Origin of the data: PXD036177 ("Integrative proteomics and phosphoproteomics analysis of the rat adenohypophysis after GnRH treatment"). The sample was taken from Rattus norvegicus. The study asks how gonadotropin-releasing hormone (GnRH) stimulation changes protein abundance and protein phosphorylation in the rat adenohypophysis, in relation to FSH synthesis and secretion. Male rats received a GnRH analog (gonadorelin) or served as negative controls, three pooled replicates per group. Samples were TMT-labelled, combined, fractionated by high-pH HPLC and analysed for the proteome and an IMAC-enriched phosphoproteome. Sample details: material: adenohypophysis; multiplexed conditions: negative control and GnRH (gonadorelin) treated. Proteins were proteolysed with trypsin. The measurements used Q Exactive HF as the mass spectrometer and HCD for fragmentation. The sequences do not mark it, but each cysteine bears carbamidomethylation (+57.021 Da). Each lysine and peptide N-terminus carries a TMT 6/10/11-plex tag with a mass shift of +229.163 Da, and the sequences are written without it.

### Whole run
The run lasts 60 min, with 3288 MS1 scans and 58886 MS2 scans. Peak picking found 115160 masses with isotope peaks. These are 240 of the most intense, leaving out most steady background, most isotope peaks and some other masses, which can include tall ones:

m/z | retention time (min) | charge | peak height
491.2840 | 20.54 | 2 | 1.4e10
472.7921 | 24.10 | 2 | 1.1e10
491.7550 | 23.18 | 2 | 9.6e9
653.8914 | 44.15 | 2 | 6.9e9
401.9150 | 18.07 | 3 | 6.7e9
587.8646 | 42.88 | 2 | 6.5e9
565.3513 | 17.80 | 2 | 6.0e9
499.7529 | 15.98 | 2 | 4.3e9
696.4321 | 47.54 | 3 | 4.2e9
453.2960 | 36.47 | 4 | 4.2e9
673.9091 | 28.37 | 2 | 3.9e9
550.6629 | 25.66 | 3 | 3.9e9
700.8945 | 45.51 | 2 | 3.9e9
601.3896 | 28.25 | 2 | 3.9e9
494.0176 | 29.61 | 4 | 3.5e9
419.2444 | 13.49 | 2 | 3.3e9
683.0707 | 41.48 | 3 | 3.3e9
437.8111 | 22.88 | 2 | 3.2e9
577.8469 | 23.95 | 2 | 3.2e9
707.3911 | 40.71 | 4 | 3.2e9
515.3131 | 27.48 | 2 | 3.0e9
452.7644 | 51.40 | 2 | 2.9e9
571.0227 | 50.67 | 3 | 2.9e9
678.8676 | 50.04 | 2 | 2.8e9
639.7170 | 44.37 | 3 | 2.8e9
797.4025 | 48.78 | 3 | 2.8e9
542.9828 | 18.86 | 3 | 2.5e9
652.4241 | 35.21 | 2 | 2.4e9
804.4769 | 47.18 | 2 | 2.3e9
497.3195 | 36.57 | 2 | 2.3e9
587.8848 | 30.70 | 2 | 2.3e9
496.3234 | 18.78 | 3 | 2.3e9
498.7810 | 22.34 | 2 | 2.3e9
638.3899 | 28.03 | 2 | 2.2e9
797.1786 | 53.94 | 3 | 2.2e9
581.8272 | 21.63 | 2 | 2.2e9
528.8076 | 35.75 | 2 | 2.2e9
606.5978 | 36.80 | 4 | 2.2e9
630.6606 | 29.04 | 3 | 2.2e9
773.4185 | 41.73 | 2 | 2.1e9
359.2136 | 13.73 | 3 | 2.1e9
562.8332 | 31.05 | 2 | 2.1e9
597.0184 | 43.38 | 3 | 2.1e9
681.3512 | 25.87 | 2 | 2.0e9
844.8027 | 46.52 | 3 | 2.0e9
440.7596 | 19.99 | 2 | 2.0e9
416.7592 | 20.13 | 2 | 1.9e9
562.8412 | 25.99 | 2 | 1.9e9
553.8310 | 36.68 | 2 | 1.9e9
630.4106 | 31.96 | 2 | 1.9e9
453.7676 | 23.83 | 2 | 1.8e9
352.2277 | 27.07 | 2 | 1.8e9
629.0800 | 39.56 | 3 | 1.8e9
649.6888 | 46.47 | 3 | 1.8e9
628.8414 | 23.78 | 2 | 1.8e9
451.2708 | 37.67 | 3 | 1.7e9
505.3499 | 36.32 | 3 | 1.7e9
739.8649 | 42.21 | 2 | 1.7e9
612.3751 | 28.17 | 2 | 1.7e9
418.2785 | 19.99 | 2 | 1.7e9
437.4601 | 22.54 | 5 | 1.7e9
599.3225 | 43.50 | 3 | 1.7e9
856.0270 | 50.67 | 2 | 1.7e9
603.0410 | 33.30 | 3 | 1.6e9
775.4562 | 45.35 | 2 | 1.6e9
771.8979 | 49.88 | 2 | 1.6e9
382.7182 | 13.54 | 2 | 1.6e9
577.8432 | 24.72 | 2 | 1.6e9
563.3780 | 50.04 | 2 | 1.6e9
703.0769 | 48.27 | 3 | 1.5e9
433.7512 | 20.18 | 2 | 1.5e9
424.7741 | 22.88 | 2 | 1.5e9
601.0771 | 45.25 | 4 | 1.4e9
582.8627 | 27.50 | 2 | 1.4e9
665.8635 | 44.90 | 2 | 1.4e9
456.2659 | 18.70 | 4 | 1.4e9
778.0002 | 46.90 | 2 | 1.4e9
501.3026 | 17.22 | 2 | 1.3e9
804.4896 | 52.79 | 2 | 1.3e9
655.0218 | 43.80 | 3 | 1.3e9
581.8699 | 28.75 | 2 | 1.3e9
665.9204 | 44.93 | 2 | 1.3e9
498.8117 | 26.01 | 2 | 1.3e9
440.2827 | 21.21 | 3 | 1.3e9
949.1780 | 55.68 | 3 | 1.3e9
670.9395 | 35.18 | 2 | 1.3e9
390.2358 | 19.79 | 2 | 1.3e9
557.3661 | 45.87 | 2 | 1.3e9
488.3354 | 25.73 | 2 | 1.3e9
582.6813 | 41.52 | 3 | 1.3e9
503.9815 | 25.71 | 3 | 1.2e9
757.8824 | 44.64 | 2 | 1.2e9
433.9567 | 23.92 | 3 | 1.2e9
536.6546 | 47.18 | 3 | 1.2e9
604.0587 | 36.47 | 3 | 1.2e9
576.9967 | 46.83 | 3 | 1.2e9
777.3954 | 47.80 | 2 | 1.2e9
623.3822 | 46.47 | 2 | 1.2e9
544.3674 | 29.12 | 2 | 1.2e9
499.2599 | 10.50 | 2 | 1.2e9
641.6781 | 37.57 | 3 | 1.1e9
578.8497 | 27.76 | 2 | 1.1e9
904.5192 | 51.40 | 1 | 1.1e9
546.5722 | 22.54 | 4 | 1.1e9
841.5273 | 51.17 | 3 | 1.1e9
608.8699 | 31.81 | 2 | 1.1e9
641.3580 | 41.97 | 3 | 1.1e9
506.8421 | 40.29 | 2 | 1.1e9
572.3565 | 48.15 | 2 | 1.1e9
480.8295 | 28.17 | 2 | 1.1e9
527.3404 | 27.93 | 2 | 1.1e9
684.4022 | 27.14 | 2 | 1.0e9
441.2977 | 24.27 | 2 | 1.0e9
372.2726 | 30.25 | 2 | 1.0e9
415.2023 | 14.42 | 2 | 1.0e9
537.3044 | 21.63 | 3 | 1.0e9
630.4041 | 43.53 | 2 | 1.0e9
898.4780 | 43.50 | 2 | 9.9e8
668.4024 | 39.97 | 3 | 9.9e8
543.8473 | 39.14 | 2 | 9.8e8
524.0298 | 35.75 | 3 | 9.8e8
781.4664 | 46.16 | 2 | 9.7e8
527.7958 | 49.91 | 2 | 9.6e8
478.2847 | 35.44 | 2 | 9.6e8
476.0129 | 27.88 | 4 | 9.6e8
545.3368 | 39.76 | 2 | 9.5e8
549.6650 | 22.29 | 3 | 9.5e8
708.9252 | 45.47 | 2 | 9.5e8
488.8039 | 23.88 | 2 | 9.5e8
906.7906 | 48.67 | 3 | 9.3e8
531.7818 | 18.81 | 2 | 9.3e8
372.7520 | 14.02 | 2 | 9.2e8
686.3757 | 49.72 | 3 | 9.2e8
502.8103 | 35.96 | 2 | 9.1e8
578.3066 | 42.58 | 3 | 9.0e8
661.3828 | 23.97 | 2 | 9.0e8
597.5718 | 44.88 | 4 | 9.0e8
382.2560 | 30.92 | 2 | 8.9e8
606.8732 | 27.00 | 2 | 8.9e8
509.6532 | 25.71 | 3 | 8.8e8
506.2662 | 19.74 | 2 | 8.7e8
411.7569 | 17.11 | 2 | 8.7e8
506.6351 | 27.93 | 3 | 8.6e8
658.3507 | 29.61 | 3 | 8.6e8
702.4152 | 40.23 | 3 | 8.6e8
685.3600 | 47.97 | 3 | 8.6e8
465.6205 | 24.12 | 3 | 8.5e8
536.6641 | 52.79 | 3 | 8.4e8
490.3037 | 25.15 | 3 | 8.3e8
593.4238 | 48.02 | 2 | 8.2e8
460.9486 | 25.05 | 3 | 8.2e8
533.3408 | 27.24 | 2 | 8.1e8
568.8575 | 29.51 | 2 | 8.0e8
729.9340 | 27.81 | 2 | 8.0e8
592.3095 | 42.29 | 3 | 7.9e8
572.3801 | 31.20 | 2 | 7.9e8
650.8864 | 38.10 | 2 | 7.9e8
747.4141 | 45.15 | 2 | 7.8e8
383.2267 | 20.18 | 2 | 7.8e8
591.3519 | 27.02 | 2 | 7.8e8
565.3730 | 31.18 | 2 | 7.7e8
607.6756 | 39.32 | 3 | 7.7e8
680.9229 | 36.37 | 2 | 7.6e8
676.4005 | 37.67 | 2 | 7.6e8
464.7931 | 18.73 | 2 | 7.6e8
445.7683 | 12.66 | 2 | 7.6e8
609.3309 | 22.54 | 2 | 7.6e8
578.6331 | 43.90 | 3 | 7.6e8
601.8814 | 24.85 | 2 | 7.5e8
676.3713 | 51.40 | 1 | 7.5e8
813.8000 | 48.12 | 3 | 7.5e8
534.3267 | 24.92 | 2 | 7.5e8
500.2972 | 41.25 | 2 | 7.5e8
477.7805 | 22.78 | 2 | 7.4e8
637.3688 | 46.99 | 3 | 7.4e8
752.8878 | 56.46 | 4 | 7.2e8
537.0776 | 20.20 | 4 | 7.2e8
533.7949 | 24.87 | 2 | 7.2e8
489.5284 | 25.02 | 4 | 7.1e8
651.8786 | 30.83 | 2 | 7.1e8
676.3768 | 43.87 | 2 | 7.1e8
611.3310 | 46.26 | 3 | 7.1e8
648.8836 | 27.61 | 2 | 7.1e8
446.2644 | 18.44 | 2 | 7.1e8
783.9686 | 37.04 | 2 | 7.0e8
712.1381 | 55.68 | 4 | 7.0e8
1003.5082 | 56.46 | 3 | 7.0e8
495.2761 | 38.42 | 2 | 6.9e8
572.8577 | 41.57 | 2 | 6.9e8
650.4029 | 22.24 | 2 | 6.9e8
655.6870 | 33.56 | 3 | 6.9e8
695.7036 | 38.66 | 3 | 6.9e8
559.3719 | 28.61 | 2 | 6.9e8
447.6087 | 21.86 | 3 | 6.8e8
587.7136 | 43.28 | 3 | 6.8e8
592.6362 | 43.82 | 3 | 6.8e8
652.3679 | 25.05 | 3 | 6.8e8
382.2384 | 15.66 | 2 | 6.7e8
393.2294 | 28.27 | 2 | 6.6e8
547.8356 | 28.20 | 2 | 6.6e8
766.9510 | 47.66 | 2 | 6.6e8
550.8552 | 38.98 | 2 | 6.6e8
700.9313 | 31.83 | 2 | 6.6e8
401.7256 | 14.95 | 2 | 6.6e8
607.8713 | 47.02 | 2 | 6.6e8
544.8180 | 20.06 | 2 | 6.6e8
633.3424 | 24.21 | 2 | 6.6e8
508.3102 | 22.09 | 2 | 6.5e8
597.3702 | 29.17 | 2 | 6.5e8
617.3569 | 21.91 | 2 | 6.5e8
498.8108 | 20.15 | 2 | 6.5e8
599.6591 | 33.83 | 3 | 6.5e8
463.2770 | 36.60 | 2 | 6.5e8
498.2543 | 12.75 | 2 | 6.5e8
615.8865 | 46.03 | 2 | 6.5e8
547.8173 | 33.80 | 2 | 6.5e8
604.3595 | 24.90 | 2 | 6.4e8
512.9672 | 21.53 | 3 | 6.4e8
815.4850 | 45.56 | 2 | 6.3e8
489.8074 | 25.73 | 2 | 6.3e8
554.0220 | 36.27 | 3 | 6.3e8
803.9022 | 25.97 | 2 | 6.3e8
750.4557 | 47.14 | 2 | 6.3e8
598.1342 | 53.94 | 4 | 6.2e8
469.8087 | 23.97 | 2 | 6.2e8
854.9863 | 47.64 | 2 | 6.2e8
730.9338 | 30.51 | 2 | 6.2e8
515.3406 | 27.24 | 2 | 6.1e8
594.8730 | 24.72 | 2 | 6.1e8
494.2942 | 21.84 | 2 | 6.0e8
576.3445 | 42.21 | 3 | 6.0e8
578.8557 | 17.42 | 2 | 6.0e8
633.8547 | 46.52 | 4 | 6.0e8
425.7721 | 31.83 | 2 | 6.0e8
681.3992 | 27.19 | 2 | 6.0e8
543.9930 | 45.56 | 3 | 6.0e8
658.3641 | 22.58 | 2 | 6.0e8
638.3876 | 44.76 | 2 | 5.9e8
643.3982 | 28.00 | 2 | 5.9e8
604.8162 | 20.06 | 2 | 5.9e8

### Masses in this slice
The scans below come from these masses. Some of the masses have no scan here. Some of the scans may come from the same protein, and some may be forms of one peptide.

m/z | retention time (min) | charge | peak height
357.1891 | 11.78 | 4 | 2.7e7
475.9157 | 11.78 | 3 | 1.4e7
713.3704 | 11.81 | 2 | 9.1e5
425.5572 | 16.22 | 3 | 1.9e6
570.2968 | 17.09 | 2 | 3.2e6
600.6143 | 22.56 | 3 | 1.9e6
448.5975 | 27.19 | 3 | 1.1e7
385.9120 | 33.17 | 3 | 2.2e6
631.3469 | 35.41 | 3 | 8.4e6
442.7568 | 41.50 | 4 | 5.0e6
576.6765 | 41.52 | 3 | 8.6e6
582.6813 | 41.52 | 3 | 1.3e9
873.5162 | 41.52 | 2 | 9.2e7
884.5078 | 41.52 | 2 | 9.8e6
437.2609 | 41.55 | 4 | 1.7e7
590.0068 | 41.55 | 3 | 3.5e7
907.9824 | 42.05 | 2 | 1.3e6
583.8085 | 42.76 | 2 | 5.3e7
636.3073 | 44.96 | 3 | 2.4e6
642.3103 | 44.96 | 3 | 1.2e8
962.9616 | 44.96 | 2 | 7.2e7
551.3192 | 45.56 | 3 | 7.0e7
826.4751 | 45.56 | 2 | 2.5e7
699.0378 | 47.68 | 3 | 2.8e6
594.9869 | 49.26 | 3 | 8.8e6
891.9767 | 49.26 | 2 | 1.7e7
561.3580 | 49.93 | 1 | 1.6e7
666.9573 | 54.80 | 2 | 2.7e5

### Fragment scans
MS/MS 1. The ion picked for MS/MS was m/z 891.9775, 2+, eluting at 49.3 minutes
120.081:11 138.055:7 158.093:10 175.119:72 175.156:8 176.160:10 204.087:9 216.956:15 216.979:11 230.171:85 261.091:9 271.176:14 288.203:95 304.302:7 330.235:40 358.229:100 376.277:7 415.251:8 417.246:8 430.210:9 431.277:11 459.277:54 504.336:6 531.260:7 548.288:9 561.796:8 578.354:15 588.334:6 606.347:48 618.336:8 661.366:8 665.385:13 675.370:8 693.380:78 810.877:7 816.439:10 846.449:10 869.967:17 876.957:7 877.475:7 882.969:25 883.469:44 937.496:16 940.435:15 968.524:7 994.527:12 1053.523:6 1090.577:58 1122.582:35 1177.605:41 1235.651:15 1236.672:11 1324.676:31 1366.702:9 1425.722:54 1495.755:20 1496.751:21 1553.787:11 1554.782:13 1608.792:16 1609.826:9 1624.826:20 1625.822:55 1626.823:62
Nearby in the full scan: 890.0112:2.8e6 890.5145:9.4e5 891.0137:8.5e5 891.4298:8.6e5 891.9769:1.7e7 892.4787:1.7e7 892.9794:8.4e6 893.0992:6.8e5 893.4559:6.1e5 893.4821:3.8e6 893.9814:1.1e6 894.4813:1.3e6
First choice: QTFSPFGQIMEIR
Est. probability: 99%
Competing matches: none in contention
Source protein: Nucleolysin TIAR (Tial1, A0A9K3Y710)
Marked peaks: 120.081 is imm. F, 158.093 is y1-NH3, 175.119 is y1, 230.171 is whole tag, 261.091 is internal ME, 271.176 is y2-NH3, 288.203 is y2, 330.235 is a1, 358.229 is b1, 417.246 is y3, 430.210 is internal PFGQ, 431.277 is a2, 459.277 is b2, 531.260 is y4-NH3, 548.288 is y4, 578.354 is a3, 588.334 is b3-H2O, 606.347 is b3, 661.366 is y5, 665.385 is a4, 675.370 is b4-H2O, 693.380 is b4, 846.449 is y7, 882.969 is parent-H2O^2, 883.469 is parent-NH3^2, 937.496 is b6, 994.527 is b7, 1090.577 is y9, 1122.582 is b8, 1177.605 is y10, 1235.651 is b9, 1324.676 is y11, 1366.702 is b10, 1425.722 is y12, 1495.755 is b11, 1496.751 is b11 13C

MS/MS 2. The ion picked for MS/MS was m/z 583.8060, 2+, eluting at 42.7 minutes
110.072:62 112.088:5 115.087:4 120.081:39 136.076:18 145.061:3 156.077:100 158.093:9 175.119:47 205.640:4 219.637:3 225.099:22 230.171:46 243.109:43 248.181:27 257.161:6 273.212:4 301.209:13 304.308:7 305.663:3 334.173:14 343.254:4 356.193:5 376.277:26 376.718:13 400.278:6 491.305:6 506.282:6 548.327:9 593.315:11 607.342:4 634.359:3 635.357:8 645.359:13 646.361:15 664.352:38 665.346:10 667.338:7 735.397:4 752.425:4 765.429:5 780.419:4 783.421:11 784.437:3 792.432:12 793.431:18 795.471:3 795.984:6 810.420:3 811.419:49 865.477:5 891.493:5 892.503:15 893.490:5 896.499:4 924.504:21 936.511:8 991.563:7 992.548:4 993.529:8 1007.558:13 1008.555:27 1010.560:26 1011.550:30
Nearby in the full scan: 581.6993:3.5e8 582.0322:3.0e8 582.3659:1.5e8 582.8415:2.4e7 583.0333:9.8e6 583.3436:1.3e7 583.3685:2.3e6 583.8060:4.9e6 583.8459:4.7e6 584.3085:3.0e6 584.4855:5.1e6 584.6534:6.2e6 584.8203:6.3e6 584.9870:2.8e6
First choice: FESAFLSH
Est. probability: 99%
Competing matches: none in contention
Source protein: ATP synthase F(1) complex subunit alpha, mitochondrial (Atp5f1a, P15999)
Marked peaks: 110.072 is imm. H, 120.081 is imm. F, 156.077 is y1, 225.099 is y2-H2O, 230.171 is whole tag, 243.109 is y2, 356.193 is y3, 506.282 is b2, 593.315 is b3, 664.352 is b4, 783.421 is a5, 811.419 is b5, 924.504 is b6, 993.529 is b7-H2O

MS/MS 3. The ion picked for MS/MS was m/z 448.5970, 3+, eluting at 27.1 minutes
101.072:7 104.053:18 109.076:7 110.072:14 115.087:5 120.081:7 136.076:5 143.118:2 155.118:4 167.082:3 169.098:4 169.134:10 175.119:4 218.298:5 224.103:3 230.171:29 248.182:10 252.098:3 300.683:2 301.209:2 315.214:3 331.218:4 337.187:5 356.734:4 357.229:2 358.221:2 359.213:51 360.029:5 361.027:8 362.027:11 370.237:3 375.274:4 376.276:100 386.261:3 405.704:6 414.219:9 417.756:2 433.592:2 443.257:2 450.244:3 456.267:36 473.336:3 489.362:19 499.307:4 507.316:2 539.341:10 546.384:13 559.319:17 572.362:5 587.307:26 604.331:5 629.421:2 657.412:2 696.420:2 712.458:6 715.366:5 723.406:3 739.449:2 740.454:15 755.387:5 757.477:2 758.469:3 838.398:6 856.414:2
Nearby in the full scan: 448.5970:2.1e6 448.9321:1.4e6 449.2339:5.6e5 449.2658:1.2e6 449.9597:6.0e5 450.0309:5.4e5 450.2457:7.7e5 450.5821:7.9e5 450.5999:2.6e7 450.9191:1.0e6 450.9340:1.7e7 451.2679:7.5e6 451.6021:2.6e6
First choice: EPMQT[Dehydrated]GIK
Est. probability: 90%
Competing matches: none in contention
Source protein: ATP synthase F(1) complex subunit alpha, mitochondrial (Atp5f1a, P15999)
Marked peaks: 101.072 is imm. Q, 104.053 is imm. M, 230.171 is whole tag, 315.214 is y4^2, 331.218 is a1, 359.213 is b1, 370.237 is y5-H2O^2, 376.276 is y1, 456.267 is b2, 489.362 is y2, 546.384 is y3, 587.307 is b3, 629.421 is y4, 715.366 is b4, 740.454 is y5-NH3, 757.477 is y5, 838.398 is b6-NH3

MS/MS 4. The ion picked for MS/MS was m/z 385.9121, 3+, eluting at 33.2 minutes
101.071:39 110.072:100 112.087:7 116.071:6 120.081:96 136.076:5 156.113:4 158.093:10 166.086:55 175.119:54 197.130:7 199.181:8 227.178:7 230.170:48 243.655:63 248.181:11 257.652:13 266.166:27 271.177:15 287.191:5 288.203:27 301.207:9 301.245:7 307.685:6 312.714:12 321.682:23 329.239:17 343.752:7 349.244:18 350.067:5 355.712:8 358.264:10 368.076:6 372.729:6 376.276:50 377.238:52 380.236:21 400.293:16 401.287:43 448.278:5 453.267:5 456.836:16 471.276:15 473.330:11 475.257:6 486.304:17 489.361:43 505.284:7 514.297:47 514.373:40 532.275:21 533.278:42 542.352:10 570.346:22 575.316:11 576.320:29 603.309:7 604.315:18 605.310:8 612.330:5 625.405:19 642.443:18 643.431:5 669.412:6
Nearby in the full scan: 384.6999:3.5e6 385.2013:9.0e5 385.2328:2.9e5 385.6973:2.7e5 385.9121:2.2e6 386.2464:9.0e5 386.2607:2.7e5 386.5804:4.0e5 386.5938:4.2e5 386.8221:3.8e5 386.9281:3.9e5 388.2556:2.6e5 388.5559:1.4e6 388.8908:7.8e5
First choice: FHQLILR
Est. probability: 99%
Competing matches: none in contention
Source protein: Ras-related protein M-Ras (Mras, P97538)
Marked peaks: 101.071 is imm. Q, 110.072 is imm. H, 112.087 is imm. R-NH3, 120.081 is imm. F, 158.093 is y1-NH3, 175.119 is y1, 199.181 is internal LI-CO, 227.178 is internal LI, 230.170 is whole tag, 257.652 is b2^2, 271.177 is y2-NH3, 288.203 is y2, 321.682 is b3^2, 349.244 is a1, 377.238 is b1, 380.236 is parent-NH3^3, 401.287 is y3, 486.304 is a2, 514.297 is b2, 514.373 is y4, 625.405 is y5-NH3

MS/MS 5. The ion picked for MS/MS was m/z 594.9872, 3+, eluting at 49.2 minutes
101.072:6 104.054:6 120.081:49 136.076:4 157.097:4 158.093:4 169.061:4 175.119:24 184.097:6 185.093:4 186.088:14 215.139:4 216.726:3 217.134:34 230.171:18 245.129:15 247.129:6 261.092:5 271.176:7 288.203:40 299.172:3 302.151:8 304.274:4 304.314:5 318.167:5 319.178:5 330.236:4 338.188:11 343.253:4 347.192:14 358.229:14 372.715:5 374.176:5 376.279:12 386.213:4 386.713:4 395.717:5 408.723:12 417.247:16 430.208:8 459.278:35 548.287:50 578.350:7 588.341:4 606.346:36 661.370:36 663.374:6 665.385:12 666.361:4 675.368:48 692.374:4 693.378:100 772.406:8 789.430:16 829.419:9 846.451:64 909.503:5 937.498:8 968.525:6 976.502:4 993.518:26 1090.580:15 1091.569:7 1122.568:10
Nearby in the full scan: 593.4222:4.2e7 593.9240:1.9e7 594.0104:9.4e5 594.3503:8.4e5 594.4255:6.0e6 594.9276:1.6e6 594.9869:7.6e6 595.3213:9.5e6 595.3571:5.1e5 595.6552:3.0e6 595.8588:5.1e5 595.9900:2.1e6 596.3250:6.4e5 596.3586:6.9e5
Same neutral mass as scan 1, in a different charge state and at about the same time. Recurring here: that scan's b6, y1, y2, y3, y4, y5, y7 and y9.
First choice: QTFSPFGQIMEIR
Est. probability: 99%
Competing matches: none in contention
Source protein: Nucleolysin TIAR (Tial1, A0A9K3Y710)
Marked peaks: 101.072 is imm. Q, 104.054 is imm. M, 120.081 is imm. F, 157.097 is internal SP-CO, 158.093 is y1-NH3, 175.119 is y1, 185.093 is internal SP, 186.088 is internal GQ, 217.134 is internal PF-CO, 230.171 is whole tag, 245.129 is internal PF, 261.092 is internal ME, 271.176 is y2-NH3, 288.203 is y2, 299.172 is internal GQI, 302.151 is internal PFG, 330.236 is a1, 358.229 is b1, 374.176 is internal IME, 386.213 is y6-H2O^2, 417.247 is y3, 430.208 is internal PFGQ, 459.278 is b2, 548.287 is y4, 578.350 is a3, 588.341 is b3-H2O, 606.346 is b3, 661.370 is y5, 665.385 is a4, 675.368 is b4-H2O, 693.378 is b4, 789.430 is y6, 829.419 is y7-NH3, 846.451 is y7, 909.503 is a6, 937.498 is b6, 976.502 is b7-H2O, 993.518 is y8, 1090.580 is y9

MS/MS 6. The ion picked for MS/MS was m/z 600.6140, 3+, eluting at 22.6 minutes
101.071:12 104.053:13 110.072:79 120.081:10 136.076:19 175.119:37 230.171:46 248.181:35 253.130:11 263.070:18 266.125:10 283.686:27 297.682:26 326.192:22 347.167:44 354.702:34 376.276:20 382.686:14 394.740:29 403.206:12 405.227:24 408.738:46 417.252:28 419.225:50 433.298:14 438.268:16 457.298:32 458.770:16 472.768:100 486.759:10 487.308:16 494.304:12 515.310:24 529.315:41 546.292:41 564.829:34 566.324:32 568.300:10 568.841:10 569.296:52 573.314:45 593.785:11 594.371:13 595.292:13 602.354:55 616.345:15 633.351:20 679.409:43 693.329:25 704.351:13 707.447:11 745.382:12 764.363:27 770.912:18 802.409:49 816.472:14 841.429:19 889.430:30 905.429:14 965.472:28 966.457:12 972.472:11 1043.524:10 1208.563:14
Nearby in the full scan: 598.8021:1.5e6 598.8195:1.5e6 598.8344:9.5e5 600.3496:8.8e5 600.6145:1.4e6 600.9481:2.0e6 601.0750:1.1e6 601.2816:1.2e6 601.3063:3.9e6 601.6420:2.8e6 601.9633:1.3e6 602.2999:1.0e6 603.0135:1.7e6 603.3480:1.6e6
First choice: MGQM[Oxidation]AM[Oxidation]GGAMGINNR
Est. probability: 85%
Competing matches: none in contention
Source protein: Non-POU domain-containing octamer-binding protein (Nono, Q5FVM4)
Marked peaks: 101.071 is imm. Q, 104.053 is imm. M, 175.119 is y1, 230.171 is whole tag, 403.206 is y3, 546.292 is b3, 573.314 is y5, 693.329 is b4, 704.351 is y6, 764.363 is b5, 889.430 is y9, 972.472 is y10-CH4SO
Likely interfering peptide: IGGHGGEYGEEALQR (3+, m/z 601.31): 457.298 is b3, 616.345 is y5, 745.382 is y6, 802.409 is y7, 965.472 is y8, 1208.563 is y11

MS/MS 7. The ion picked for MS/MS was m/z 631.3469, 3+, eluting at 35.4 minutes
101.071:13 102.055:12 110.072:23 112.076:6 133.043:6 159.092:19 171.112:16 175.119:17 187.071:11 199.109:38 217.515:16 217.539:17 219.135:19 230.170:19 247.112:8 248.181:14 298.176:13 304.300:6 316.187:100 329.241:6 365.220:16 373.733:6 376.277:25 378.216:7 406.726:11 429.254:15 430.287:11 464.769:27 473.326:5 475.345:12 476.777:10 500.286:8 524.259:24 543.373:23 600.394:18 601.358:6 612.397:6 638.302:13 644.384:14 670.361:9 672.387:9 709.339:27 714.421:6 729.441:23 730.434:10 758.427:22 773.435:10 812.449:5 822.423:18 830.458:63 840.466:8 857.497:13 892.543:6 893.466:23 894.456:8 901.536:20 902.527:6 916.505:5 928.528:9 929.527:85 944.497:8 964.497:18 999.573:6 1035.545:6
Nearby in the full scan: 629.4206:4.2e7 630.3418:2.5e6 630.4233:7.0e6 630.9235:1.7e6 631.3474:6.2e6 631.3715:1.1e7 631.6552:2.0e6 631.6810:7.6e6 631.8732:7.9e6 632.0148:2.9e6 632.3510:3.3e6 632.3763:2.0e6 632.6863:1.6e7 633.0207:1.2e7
First choice: VTLGEQAAALANPHDR
Est. probability: 99%
Competing matches: none in contention
Source protein: HECT and RLD domain containing E3 ubiquitin protein ligase family member 1 (Herc1, A0A0G2JTT6)
Marked peaks: 101.071 is imm. Q, 102.055 is imm. E, 110.072 is imm. H, 175.119 is y1, 230.170 is whole tag, 329.241 is b1, 430.287 is b2, 524.259 is y4, 543.373 is b3, 600.394 is b4, 638.302 is y5, 709.339 is y6, 729.441 is b5, 822.423 is y7, 840.466 is b6-NH3, 857.497 is b6, 893.466 is y8, 928.528 is b7, 964.497 is y9, 999.573 is b8, 1035.545 is y10

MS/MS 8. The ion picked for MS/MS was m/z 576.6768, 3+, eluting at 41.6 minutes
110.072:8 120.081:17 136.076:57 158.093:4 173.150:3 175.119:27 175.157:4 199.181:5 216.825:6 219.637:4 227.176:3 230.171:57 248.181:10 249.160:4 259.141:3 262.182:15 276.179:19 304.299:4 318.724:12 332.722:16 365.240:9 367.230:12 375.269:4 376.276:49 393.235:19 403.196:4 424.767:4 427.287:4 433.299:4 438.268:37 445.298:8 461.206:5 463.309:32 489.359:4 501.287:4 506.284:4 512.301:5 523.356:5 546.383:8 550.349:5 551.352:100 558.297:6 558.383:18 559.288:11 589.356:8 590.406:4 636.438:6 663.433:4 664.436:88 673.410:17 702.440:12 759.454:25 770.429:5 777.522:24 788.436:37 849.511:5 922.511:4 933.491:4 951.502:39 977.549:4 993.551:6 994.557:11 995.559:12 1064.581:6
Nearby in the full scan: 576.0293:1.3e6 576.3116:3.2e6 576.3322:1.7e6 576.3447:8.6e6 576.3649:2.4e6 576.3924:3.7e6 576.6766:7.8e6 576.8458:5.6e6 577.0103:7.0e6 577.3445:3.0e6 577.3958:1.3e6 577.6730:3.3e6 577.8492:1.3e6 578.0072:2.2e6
First choice: HALIIYDDLS[Dehydrated]K
Est. probability: 80%
Competing matches: none in contention
Source protein: ATP synthase F(1) complex subunit alpha, mitochondrial (Atp5f1a, P15999), if the peptide is right
Marked peaks: 110.072 is imm. H, 136.076 is imm. Y, 199.181 is internal LI-CO, 219.637 is b2^2, 227.176 is internal LI, 230.171 is whole tag, 276.179 is b3^2, 332.722 is b4^2, 367.230 is b1, 376.276 is y1, 427.287 is y2-H2O, 438.268 is b2, 445.298 is y2, 523.356 is a3, 551.352 is b3, 558.383 is y3, 636.438 is a4, 664.436 is b4, 673.410 is y4, 770.429 is y5-H2O, 777.522 is b5, 788.436 is y5, 933.491 is y6-H2O, 951.502 is y6, 1064.581 is y7

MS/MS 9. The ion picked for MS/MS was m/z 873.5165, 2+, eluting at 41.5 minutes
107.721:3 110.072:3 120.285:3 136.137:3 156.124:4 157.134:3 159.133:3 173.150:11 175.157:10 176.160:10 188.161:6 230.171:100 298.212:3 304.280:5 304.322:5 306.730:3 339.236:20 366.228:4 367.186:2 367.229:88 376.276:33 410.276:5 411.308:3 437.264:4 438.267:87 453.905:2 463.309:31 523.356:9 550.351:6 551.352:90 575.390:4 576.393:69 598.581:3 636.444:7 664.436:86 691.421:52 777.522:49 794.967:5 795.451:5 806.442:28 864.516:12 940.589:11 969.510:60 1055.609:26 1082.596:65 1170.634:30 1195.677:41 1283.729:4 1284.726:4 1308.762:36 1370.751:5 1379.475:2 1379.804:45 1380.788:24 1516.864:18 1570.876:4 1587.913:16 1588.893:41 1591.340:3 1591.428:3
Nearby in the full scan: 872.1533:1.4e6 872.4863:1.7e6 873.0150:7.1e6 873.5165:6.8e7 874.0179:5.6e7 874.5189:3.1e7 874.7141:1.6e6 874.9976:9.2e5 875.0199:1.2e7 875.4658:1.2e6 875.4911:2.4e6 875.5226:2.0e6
First choice: HALIIYDDLSK
Est. probability: 99%
Competing matches: none in contention
Source protein: ATP synthase F(1) complex subunit alpha, mitochondrial (Atp5f1a, P15999)
Marked peaks: 110.072 is imm. H, 230.171 is whole tag, 298.212 is internal ALI, 339.236 is a1, 367.229 is b1, 376.276 is y1, 410.276 is a2, 438.267 is b2, 463.309 is y2, 523.356 is a3, 551.352 is b3, 576.393 is y3, 636.444 is a4, 664.436 is b4, 691.421 is y4, 777.522 is b5, 806.442 is y5, 864.516 is parent-H2O^2, 940.589 is b6, 969.510 is y6, 1055.609 is b7, 1082.596 is y7, 1170.634 is b8, 1195.677 is y8, 1283.729 is b9, 1284.726 is b9 13C, 1308.762 is y9, 1370.751 is b10, 1379.804 is y10

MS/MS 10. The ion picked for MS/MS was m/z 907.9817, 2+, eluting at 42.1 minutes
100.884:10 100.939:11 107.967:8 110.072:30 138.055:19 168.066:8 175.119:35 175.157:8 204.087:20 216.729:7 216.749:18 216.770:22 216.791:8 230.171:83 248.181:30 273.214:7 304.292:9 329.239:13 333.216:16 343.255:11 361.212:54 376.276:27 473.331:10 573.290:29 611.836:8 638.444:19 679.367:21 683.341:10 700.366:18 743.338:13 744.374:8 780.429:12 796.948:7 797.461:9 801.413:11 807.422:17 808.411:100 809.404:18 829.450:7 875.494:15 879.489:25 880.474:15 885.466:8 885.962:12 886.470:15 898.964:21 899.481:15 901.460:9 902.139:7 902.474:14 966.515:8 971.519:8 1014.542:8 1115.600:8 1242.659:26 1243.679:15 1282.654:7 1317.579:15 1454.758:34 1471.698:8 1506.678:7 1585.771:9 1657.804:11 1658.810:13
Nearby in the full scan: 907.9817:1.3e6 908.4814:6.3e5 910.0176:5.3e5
First choice: MPDGTLGLTPPTTER
Est. probability: 99%
Competing matches: none in contention
Source protein: Non-POU domain-containing octamer-binding protein (Nono, Q5FVM4)
Marked peaks: 175.119 is y1, 230.171 is whole tag, 333.216 is a1, 361.212 is b1, 573.290 is b3, 683.341 is y6-NH3, 700.366 is y6, 801.413 is y7, 898.964 is parent-H2O^2, 899.481 is parent-NH3^2, 901.460 is b7, 971.519 is y9, 1014.542 is b8, 1115.600 is b9, 1242.659 is y12, 1454.758 is y14

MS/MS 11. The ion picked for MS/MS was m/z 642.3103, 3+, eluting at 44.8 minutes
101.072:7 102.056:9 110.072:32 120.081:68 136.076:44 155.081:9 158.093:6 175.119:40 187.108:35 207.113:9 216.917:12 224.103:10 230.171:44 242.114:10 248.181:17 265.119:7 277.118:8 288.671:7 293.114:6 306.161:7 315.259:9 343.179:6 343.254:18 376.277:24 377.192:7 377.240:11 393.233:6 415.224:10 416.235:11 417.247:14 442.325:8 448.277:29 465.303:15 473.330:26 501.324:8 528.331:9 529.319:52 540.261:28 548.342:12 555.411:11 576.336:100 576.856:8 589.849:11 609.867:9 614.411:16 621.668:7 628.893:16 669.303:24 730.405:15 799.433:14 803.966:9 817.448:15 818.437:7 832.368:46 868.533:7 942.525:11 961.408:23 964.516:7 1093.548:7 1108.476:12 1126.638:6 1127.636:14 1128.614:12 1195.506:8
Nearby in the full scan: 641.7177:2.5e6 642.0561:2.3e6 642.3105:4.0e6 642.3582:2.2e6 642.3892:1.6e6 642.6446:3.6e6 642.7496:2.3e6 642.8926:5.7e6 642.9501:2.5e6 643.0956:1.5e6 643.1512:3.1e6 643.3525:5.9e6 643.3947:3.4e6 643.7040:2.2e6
First choice: FAQPGSFEYEYAMR
Est. probability: 99%
Competing matches: none in contention
Source protein: Non-POU domain-containing octamer-binding protein (Nono, Q5FVM4)
Marked peaks: 101.072 is imm. Q, 102.056 is imm. E, 120.081 is imm. F, 136.076 is imm. Y, 155.081 is internal PG, 158.093 is y1-NH3, 175.119 is y1, 224.103 is internal PGS-H2O, 230.171 is whole tag, 242.114 is internal PGS, 265.119 is internal EY-CO, 277.118 is internal FE, 293.114 is internal EY, 306.161 is y2, 377.192 is y3, 377.240 is b1, 448.277 is b2, 540.261 is y4, 548.342 is a3, 576.336 is b3, 669.303 is y5, 730.405 is b5, 799.433 is b6-H2O, 817.448 is b6, 832.368 is y6, 961.408 is y7, 964.516 is b7, 1093.548 is b8, 1108.476 is y8, 1195.506 is y9

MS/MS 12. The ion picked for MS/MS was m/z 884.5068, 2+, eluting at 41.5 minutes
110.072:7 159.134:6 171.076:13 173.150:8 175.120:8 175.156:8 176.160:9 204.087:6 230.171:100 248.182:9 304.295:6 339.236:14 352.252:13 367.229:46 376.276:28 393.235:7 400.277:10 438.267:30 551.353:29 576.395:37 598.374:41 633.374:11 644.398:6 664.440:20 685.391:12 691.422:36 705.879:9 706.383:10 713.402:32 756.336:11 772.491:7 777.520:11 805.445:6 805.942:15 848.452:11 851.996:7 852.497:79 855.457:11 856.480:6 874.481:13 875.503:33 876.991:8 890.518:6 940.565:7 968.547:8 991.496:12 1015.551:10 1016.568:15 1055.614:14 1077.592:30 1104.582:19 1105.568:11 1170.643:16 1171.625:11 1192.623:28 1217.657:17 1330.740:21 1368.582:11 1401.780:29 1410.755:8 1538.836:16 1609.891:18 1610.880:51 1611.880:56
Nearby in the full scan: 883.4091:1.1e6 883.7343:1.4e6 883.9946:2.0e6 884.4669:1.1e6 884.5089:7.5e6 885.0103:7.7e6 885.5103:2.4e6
Against scan 9, this peptide measures about 21.98 Da heavier. The peaks in common include that scan's b1, b2, b3, b4, b5, y1, y3 and y4. Shifted by that mass: that scan's b7 to 1077.592, b8 to 1192.623, y6 to 991.496, y7 to 1104.582, y8 to 1217.657.
First choice: HALIIYDDLSK plus a sodium ion in place of a proton (+21.982 Da), site not determined
Est. probability: 90%
Competing matches: none in contention
Source protein: ATP synthase F(1) complex subunit alpha, mitochondrial (Atp5f1a, P15999)
Marked peaks: 110.072 is imm. H, 230.171 is whole tag, 339.236 is a1, 367.229 is b1, 376.276 is y1, 438.267 is b2, 551.353 is b3, 576.395 is y3, 664.440 is b4, 691.422 is y4, 777.520 is b5, 875.503 is parent-H2O^2, 991.496 is y6, 1077.592 is b7, 1104.582 is y7, 1192.623 is b8, 1217.657 is y8, 1330.740 is y9, 1401.780 is y10

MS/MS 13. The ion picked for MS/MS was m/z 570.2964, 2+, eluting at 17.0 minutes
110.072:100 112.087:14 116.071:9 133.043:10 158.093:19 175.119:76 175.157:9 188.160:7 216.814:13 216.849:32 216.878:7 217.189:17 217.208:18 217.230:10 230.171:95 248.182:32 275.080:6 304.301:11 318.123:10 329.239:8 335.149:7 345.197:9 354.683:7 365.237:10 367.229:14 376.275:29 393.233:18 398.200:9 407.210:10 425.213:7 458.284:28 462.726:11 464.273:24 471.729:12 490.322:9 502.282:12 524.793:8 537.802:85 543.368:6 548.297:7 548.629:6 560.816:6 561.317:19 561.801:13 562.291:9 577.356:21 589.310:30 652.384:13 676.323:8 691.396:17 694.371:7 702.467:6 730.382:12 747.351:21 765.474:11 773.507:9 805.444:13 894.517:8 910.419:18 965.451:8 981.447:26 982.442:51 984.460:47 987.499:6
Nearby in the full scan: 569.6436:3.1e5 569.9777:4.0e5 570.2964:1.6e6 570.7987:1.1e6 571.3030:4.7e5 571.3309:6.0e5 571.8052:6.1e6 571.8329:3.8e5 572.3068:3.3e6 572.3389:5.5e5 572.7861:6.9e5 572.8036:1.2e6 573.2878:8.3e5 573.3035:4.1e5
First choice: YAINNCR
Est. probability: 99%
Competing matches: none in contention
Source protein: HECT and RLD domain containing E3 ubiquitin protein ligase family member 1 (Herc1, A0A0G2JTT6)
Marked peaks: 112.087 is imm. R-NH3, 133.043 is imm. C(cam), 158.093 is y1-NH3, 175.119 is y1, 230.171 is whole tag, 318.123 is y2-NH3, 335.149 is y2, 365.237 is a1, 393.233 is b1, 464.273 is b2, 577.356 is b3, 676.323 is y5, 691.396 is b4, 747.351 is y6, 805.444 is b5

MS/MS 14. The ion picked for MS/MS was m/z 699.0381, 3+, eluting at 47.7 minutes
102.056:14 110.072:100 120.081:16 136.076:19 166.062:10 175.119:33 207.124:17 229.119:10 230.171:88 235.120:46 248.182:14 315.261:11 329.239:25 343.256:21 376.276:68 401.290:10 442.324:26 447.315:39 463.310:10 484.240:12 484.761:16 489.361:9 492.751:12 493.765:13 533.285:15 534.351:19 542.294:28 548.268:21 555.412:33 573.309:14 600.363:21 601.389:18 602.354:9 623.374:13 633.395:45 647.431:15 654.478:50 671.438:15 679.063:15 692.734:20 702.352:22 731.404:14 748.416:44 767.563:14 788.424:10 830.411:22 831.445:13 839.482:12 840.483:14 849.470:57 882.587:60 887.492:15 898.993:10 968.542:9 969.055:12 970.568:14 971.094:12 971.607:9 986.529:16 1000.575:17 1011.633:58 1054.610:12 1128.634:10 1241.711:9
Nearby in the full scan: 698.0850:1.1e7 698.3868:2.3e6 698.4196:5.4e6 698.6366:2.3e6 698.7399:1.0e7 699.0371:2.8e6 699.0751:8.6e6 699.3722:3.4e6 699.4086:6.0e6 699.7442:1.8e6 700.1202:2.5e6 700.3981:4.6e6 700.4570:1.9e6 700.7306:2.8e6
First choice: EVDEQHQLVQWLWR
Est. probability: 95%
Competing matches: none in contention
Source protein: HECT and RLD domain containing E3 ubiquitin protein ligase family member 1 (Herc1, A0A0G2JTT6)
Marked peaks: 102.056 is imm. E, 110.072 is imm. H, 175.119 is y1, 230.171 is whole tag, 484.240 is b6^2, 548.268 is b7^2, 573.309 is b3, 702.352 is b4, 788.424 is y5, 830.411 is b5, 887.492 is y6, 1000.575 is y7, 1128.634 is y8
Likely interfering peptide: VLLVIDEPHTDWAK (3+, m/z 698.74): 376.276 is y1, 442.324 is b2, 447.315 is y2, 555.412 is b3, 633.395 is y3, 654.478 is b4, 748.416 is y4, 767.563 is b5, 849.470 is y5, 882.587 is b6, 986.529 is y6, 1011.633 is b7

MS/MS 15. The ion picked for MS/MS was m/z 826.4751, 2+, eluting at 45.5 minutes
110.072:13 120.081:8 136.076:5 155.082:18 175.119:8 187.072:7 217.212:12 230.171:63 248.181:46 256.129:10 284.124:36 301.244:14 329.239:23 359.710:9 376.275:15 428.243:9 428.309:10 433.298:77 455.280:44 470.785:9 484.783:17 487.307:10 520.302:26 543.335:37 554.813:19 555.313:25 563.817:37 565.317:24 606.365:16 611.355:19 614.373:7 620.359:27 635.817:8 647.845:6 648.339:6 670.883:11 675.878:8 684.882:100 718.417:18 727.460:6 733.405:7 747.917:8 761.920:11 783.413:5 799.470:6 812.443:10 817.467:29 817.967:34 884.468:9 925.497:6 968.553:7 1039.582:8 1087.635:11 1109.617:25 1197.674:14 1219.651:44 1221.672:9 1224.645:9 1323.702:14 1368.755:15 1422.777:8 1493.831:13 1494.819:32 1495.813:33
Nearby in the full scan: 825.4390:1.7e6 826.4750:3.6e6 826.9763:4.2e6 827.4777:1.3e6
First choice: VVDALGNAIDGK with a sodium ion in place of a proton (+21.982 Da) (unlocalised)
Est. probability: 90%
Competing matches: none in contention
Source protein: ATP synthase F(1) complex subunit alpha, mitochondrial (Atp5f1a, P15999)
Marked peaks: 230.171 is whole tag, 301.244 is a1, 329.239 is b1, 376.275 is y1, 428.309 is b2, 433.298 is y2, 543.335 is b3, 555.313 is y9^2, 614.373 is b4, 727.460 is b5, 817.467 is parent-H2O^2, 817.967 is parent-NH3^2, 925.497 is y7, 1109.617 is y9, 1219.651 is b10, 1224.645 is y10, 1323.702 is y11

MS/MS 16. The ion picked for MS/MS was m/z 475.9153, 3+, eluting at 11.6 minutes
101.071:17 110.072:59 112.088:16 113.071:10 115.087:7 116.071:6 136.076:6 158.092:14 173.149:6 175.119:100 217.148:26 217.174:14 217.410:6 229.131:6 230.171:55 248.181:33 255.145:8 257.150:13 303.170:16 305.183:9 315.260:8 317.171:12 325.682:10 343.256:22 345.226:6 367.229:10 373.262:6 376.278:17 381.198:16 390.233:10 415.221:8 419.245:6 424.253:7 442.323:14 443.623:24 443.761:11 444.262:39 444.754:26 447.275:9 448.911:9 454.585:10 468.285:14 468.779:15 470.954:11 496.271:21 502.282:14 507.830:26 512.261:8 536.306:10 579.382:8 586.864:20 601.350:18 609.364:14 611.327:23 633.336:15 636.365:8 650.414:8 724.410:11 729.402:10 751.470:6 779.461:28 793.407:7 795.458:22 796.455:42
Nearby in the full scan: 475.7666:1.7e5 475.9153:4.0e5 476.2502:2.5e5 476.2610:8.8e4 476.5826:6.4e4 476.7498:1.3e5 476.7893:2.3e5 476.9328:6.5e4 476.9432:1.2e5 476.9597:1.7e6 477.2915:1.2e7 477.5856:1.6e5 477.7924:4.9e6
First choice: HEHQVM[Oxidation]LMR
Est. probability: 95%
Competing matches: none in contention
Source protein: Non-POU domain-containing octamer-binding protein (Nono, Q5FVM4)
Marked peaks: 101.071 is imm. Q, 110.072 is imm. H, 112.088 is imm. R-NH3, 158.092 is y1-NH3, 175.119 is y1, 230.171 is whole tag, 317.171 is b3^2, 367.229 is b1, 381.198 is b4^2, 419.245 is y3, 454.585 is parent-CH4SO^3, 468.285 is a2, 496.271 is b2, 502.282 is y4-CH4SO, 601.350 is y5-CH4SO, 633.336 is b3, 793.407 is y6

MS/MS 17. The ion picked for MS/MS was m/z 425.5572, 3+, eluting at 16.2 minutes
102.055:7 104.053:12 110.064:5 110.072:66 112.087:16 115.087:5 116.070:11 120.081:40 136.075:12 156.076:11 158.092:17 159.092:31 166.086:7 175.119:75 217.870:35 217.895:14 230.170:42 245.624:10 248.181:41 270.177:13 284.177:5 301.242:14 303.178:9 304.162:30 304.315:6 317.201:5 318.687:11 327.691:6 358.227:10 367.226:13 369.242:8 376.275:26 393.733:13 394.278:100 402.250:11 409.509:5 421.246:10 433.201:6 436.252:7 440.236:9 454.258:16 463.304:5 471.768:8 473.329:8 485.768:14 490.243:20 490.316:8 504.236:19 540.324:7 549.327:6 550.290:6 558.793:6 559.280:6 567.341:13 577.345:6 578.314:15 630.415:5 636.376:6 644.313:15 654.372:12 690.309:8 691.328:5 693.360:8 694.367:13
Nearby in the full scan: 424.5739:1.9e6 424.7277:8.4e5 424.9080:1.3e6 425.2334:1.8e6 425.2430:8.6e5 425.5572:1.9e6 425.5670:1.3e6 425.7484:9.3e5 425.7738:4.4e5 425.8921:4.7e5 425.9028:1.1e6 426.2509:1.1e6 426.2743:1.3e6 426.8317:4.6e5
First choice: HSISMPAM[Oxidation]R
Est. probability: 95%
Competing matches: none in contention
Source protein: Tumor protein D52 (Tpd52, A0ABK0LBP7)
Marked peaks: 104.053 is imm. M, 110.072 is imm. H, 112.087 is imm. R-NH3, 158.092 is y1-NH3, 175.119 is y1, 230.170 is whole tag, 245.624 is y4^2, 284.177 is b3^2, 318.687 is b4-H2O^2, 327.691 is b4^2, 367.226 is b1, 436.252 is b2-H2O, 454.258 is b2, 490.243 is y4, 549.327 is b3-H2O, 567.341 is b3, 644.313 is y6-CH4SO, 654.372 is b4, 690.309 is y6-H2O

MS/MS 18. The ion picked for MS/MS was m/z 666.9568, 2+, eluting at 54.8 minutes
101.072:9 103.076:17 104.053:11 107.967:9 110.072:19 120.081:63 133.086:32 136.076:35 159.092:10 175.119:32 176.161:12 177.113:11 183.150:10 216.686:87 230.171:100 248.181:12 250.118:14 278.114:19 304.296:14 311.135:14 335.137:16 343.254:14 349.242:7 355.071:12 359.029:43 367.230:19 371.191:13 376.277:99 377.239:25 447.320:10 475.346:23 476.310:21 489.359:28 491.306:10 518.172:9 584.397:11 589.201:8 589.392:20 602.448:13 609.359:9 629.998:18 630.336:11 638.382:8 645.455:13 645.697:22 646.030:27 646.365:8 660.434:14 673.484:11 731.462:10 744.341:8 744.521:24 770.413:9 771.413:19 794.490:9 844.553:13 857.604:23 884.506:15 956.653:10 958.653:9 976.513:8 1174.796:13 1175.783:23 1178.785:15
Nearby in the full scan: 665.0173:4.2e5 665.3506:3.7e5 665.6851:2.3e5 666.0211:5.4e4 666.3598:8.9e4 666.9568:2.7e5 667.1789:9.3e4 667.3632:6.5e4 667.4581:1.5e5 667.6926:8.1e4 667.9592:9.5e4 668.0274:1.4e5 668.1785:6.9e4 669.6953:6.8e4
First choice: FVLAALLK
Est. probability: 99%
Competing matches: none in contention
Source protein: HECT and RLD domain containing E3 ubiquitin protein ligase family member 1 (Herc1, A0A0G2JTT6)
Marked peaks: 120.081 is imm. F, 230.171 is whole tag, 349.242 is a1, 376.277 is y1, 377.239 is b1, 476.310 is b2, 489.359 is y2, 589.392 is b3, 602.448 is y3, 660.434 is b4, 673.484 is y4, 731.462 is b5, 744.521 is y5, 844.553 is b6, 857.604 is y6

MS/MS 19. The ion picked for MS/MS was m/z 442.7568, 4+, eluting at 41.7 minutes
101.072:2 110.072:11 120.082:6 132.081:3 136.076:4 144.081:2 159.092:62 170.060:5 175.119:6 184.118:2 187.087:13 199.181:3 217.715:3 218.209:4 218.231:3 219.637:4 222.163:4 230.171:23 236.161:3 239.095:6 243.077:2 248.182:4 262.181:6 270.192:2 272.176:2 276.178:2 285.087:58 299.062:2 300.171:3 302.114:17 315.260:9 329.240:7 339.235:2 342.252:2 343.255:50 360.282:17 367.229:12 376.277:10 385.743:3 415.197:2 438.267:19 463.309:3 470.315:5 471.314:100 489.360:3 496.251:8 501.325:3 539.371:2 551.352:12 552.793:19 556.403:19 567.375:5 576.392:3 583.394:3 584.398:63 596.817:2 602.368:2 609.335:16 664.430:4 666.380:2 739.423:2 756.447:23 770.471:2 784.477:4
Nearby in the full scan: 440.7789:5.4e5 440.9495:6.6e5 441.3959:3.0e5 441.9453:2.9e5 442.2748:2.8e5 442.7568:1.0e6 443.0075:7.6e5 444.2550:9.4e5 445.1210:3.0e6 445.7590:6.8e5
The same neutral mass as scan 12, at another charge and at about the same time. A modification may sit on another residue here, which would move the fragments between the two sites. Recurring here: scan 12's b1, b2, b3, b4, y1 and y3.
First choice: HALIIYDDLSK + a sodium ion in place of a proton (+21.982 Da) (site open)
Est. probability: 90%
Competing matches: none in contention
Source protein: ATP synthase F(1) complex subunit alpha, mitochondrial (Atp5f1a, P15999)
Marked peaks: 110.072 is imm. H, 136.076 is imm. Y, 184.118 is b1^2, 219.637 is b2^2, 230.171 is whole tag, 276.178 is b3^2, 339.235 is a1, 367.229 is b1, 376.277 is y1, 438.267 is b2, 463.309 is y2, 496.251 is y6^2, 551.352 is b3, 552.793 is y7^2, 576.392 is y3, 596.817 is b8^2, 609.335 is y8^2, 664.430 is b4

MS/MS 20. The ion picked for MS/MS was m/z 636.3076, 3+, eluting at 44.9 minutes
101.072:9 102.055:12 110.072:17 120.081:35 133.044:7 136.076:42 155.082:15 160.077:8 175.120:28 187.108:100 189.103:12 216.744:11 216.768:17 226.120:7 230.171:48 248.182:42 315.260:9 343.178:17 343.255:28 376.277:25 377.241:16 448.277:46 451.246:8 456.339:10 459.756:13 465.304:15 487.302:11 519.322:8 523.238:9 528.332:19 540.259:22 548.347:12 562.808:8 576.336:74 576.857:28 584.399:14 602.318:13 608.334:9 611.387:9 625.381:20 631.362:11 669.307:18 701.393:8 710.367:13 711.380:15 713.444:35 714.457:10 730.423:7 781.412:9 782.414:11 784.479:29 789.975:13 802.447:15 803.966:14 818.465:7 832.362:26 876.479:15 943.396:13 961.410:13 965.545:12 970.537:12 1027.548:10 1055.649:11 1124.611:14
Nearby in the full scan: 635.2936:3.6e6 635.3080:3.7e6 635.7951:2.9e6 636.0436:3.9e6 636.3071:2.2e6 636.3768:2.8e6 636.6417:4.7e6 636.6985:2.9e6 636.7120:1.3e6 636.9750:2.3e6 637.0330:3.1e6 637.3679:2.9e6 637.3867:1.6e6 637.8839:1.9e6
Against scan 11, this peptide measures about 18.01 Da lighter. Shared peaks include that scan's b1, b2, b3, y1, y4, y5, y6 and y7.
First choice: FAQPGS[Dehydrated]FEYEYAMR
Est. probability: 85%
Competing matches: none in contention
Source protein: Non-POU domain-containing octamer-binding protein (Nono, Q5FVM4)
Marked peaks: 101.072 is imm. Q, 102.055 is imm. E, 120.081 is imm. F, 136.076 is imm. Y, 175.120 is y1, 189.103 is y3^2, 230.171 is whole tag, 377.241 is b1, 448.277 is b2, 523.238 is y4-NH3, 540.259 is y4, 548.347 is a3, 576.336 is b3, 669.307 is y5, 730.423 is b5, 781.412 is b6-H2O, 782.414 is b6-NH3, 832.362 is y6, 943.396 is y7-H2O, 961.410 is y7

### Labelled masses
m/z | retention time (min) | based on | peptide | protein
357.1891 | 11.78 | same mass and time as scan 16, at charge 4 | HEHQVM[Oxidation]LMR | Nono
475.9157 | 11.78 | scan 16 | HEHQVM[Oxidation]LMR | Nono
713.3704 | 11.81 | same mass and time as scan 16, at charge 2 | HEHQVM[Oxidation]LMR | Nono
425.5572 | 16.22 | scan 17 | HSISMPAM[Oxidation]R | Tpd52
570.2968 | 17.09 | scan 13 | YAINNCR | Herc1
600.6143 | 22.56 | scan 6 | MGQM[Oxidation]AM[Oxidation]GGAMGINNR | Nono
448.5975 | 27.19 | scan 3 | EPMQT[Dehydrated]GIK | Atp5f1a
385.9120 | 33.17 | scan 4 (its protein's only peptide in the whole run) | FHQLILR | Mras (rests on one peptide)
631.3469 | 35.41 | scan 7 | VTLGEQAAALANPHDR | Herc1
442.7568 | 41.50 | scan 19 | HALIIYDDLSK + a sodium ion in place of a proton (+21.982 Da) (site open) | Atp5f1a
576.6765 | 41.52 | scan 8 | HALIIYDDLS[Dehydrated]K (uncertain) | Atp5f1a, if the peptide is right
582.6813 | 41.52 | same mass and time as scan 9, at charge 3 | HALIIYDDLSK | Atp5f1a
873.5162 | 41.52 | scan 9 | HALIIYDDLSK | Atp5f1a
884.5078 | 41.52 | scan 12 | HALIIYDDLSK with a sodium ion in place of a proton (+21.982 Da) (unlocalised) | Atp5f1a
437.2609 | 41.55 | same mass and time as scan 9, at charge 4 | HALIIYDDLSK | Atp5f1a
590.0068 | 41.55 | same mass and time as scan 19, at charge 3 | HALIIYDDLSK plus a sodium ion in place of a proton (+21.982 Da), site not determined | Atp5f1a
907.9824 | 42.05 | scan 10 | MPDGTLGLTPPTTER | Nono
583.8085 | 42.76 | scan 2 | FESAFLSH | Atp5f1a
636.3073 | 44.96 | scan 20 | FAQPGS[Dehydrated]FEYEYAMR | Nono
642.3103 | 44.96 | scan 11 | FAQPGSFEYEYAMR | Nono
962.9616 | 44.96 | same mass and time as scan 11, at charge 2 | FAQPGSFEYEYAMR | Nono
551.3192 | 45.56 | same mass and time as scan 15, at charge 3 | VVDALGNAIDGK, carrying a sodium ion in place of a proton (+21.982 Da) at an undetermined site | Atp5f1a
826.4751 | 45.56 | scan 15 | VVDALGNAIDGK and a sodium ion in place of a proton (+21.982 Da), position not fixed by the fragments | Atp5f1a
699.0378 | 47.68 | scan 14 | EVDEQHQLVQWLWR | Herc1
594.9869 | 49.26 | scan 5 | QTFSPFGQIMEIR | Tial1
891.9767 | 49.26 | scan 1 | QTFSPFGQIMEIR | Tial1
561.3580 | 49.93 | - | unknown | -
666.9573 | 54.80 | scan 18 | FVLAALLK | Herc1

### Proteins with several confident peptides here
- Scans 2, 3, 9, 12, 15 and 19: 4 peptides of ATP synthase F(1) complex subunit alpha, mitochondrial (Atp5f1a, P15999). These scans cover residues 150-161, 187-194, 306-316 and 507-514 of its 553 residues. Scan 8 may belong here too.
- Scans 6, 10, 11, 16 and 20: 4 peptides of Non-POU domain-containing octamer-binding protein (Nono, Q5FVM4). These scans cover residues 262-275, 310-318, 389-403 and 425-439 of its 476 residues.
- Scans 7, 13, 14 and 18: 4 peptides of HECT and RLD domain containing E3 ubiquitin protein ligase family member 1 (Herc1, A0A0G2JTT6). These scans cover residues 1266-1273, 3146-3161, 4754-4767 and 4840-4846 of its 4869 residues.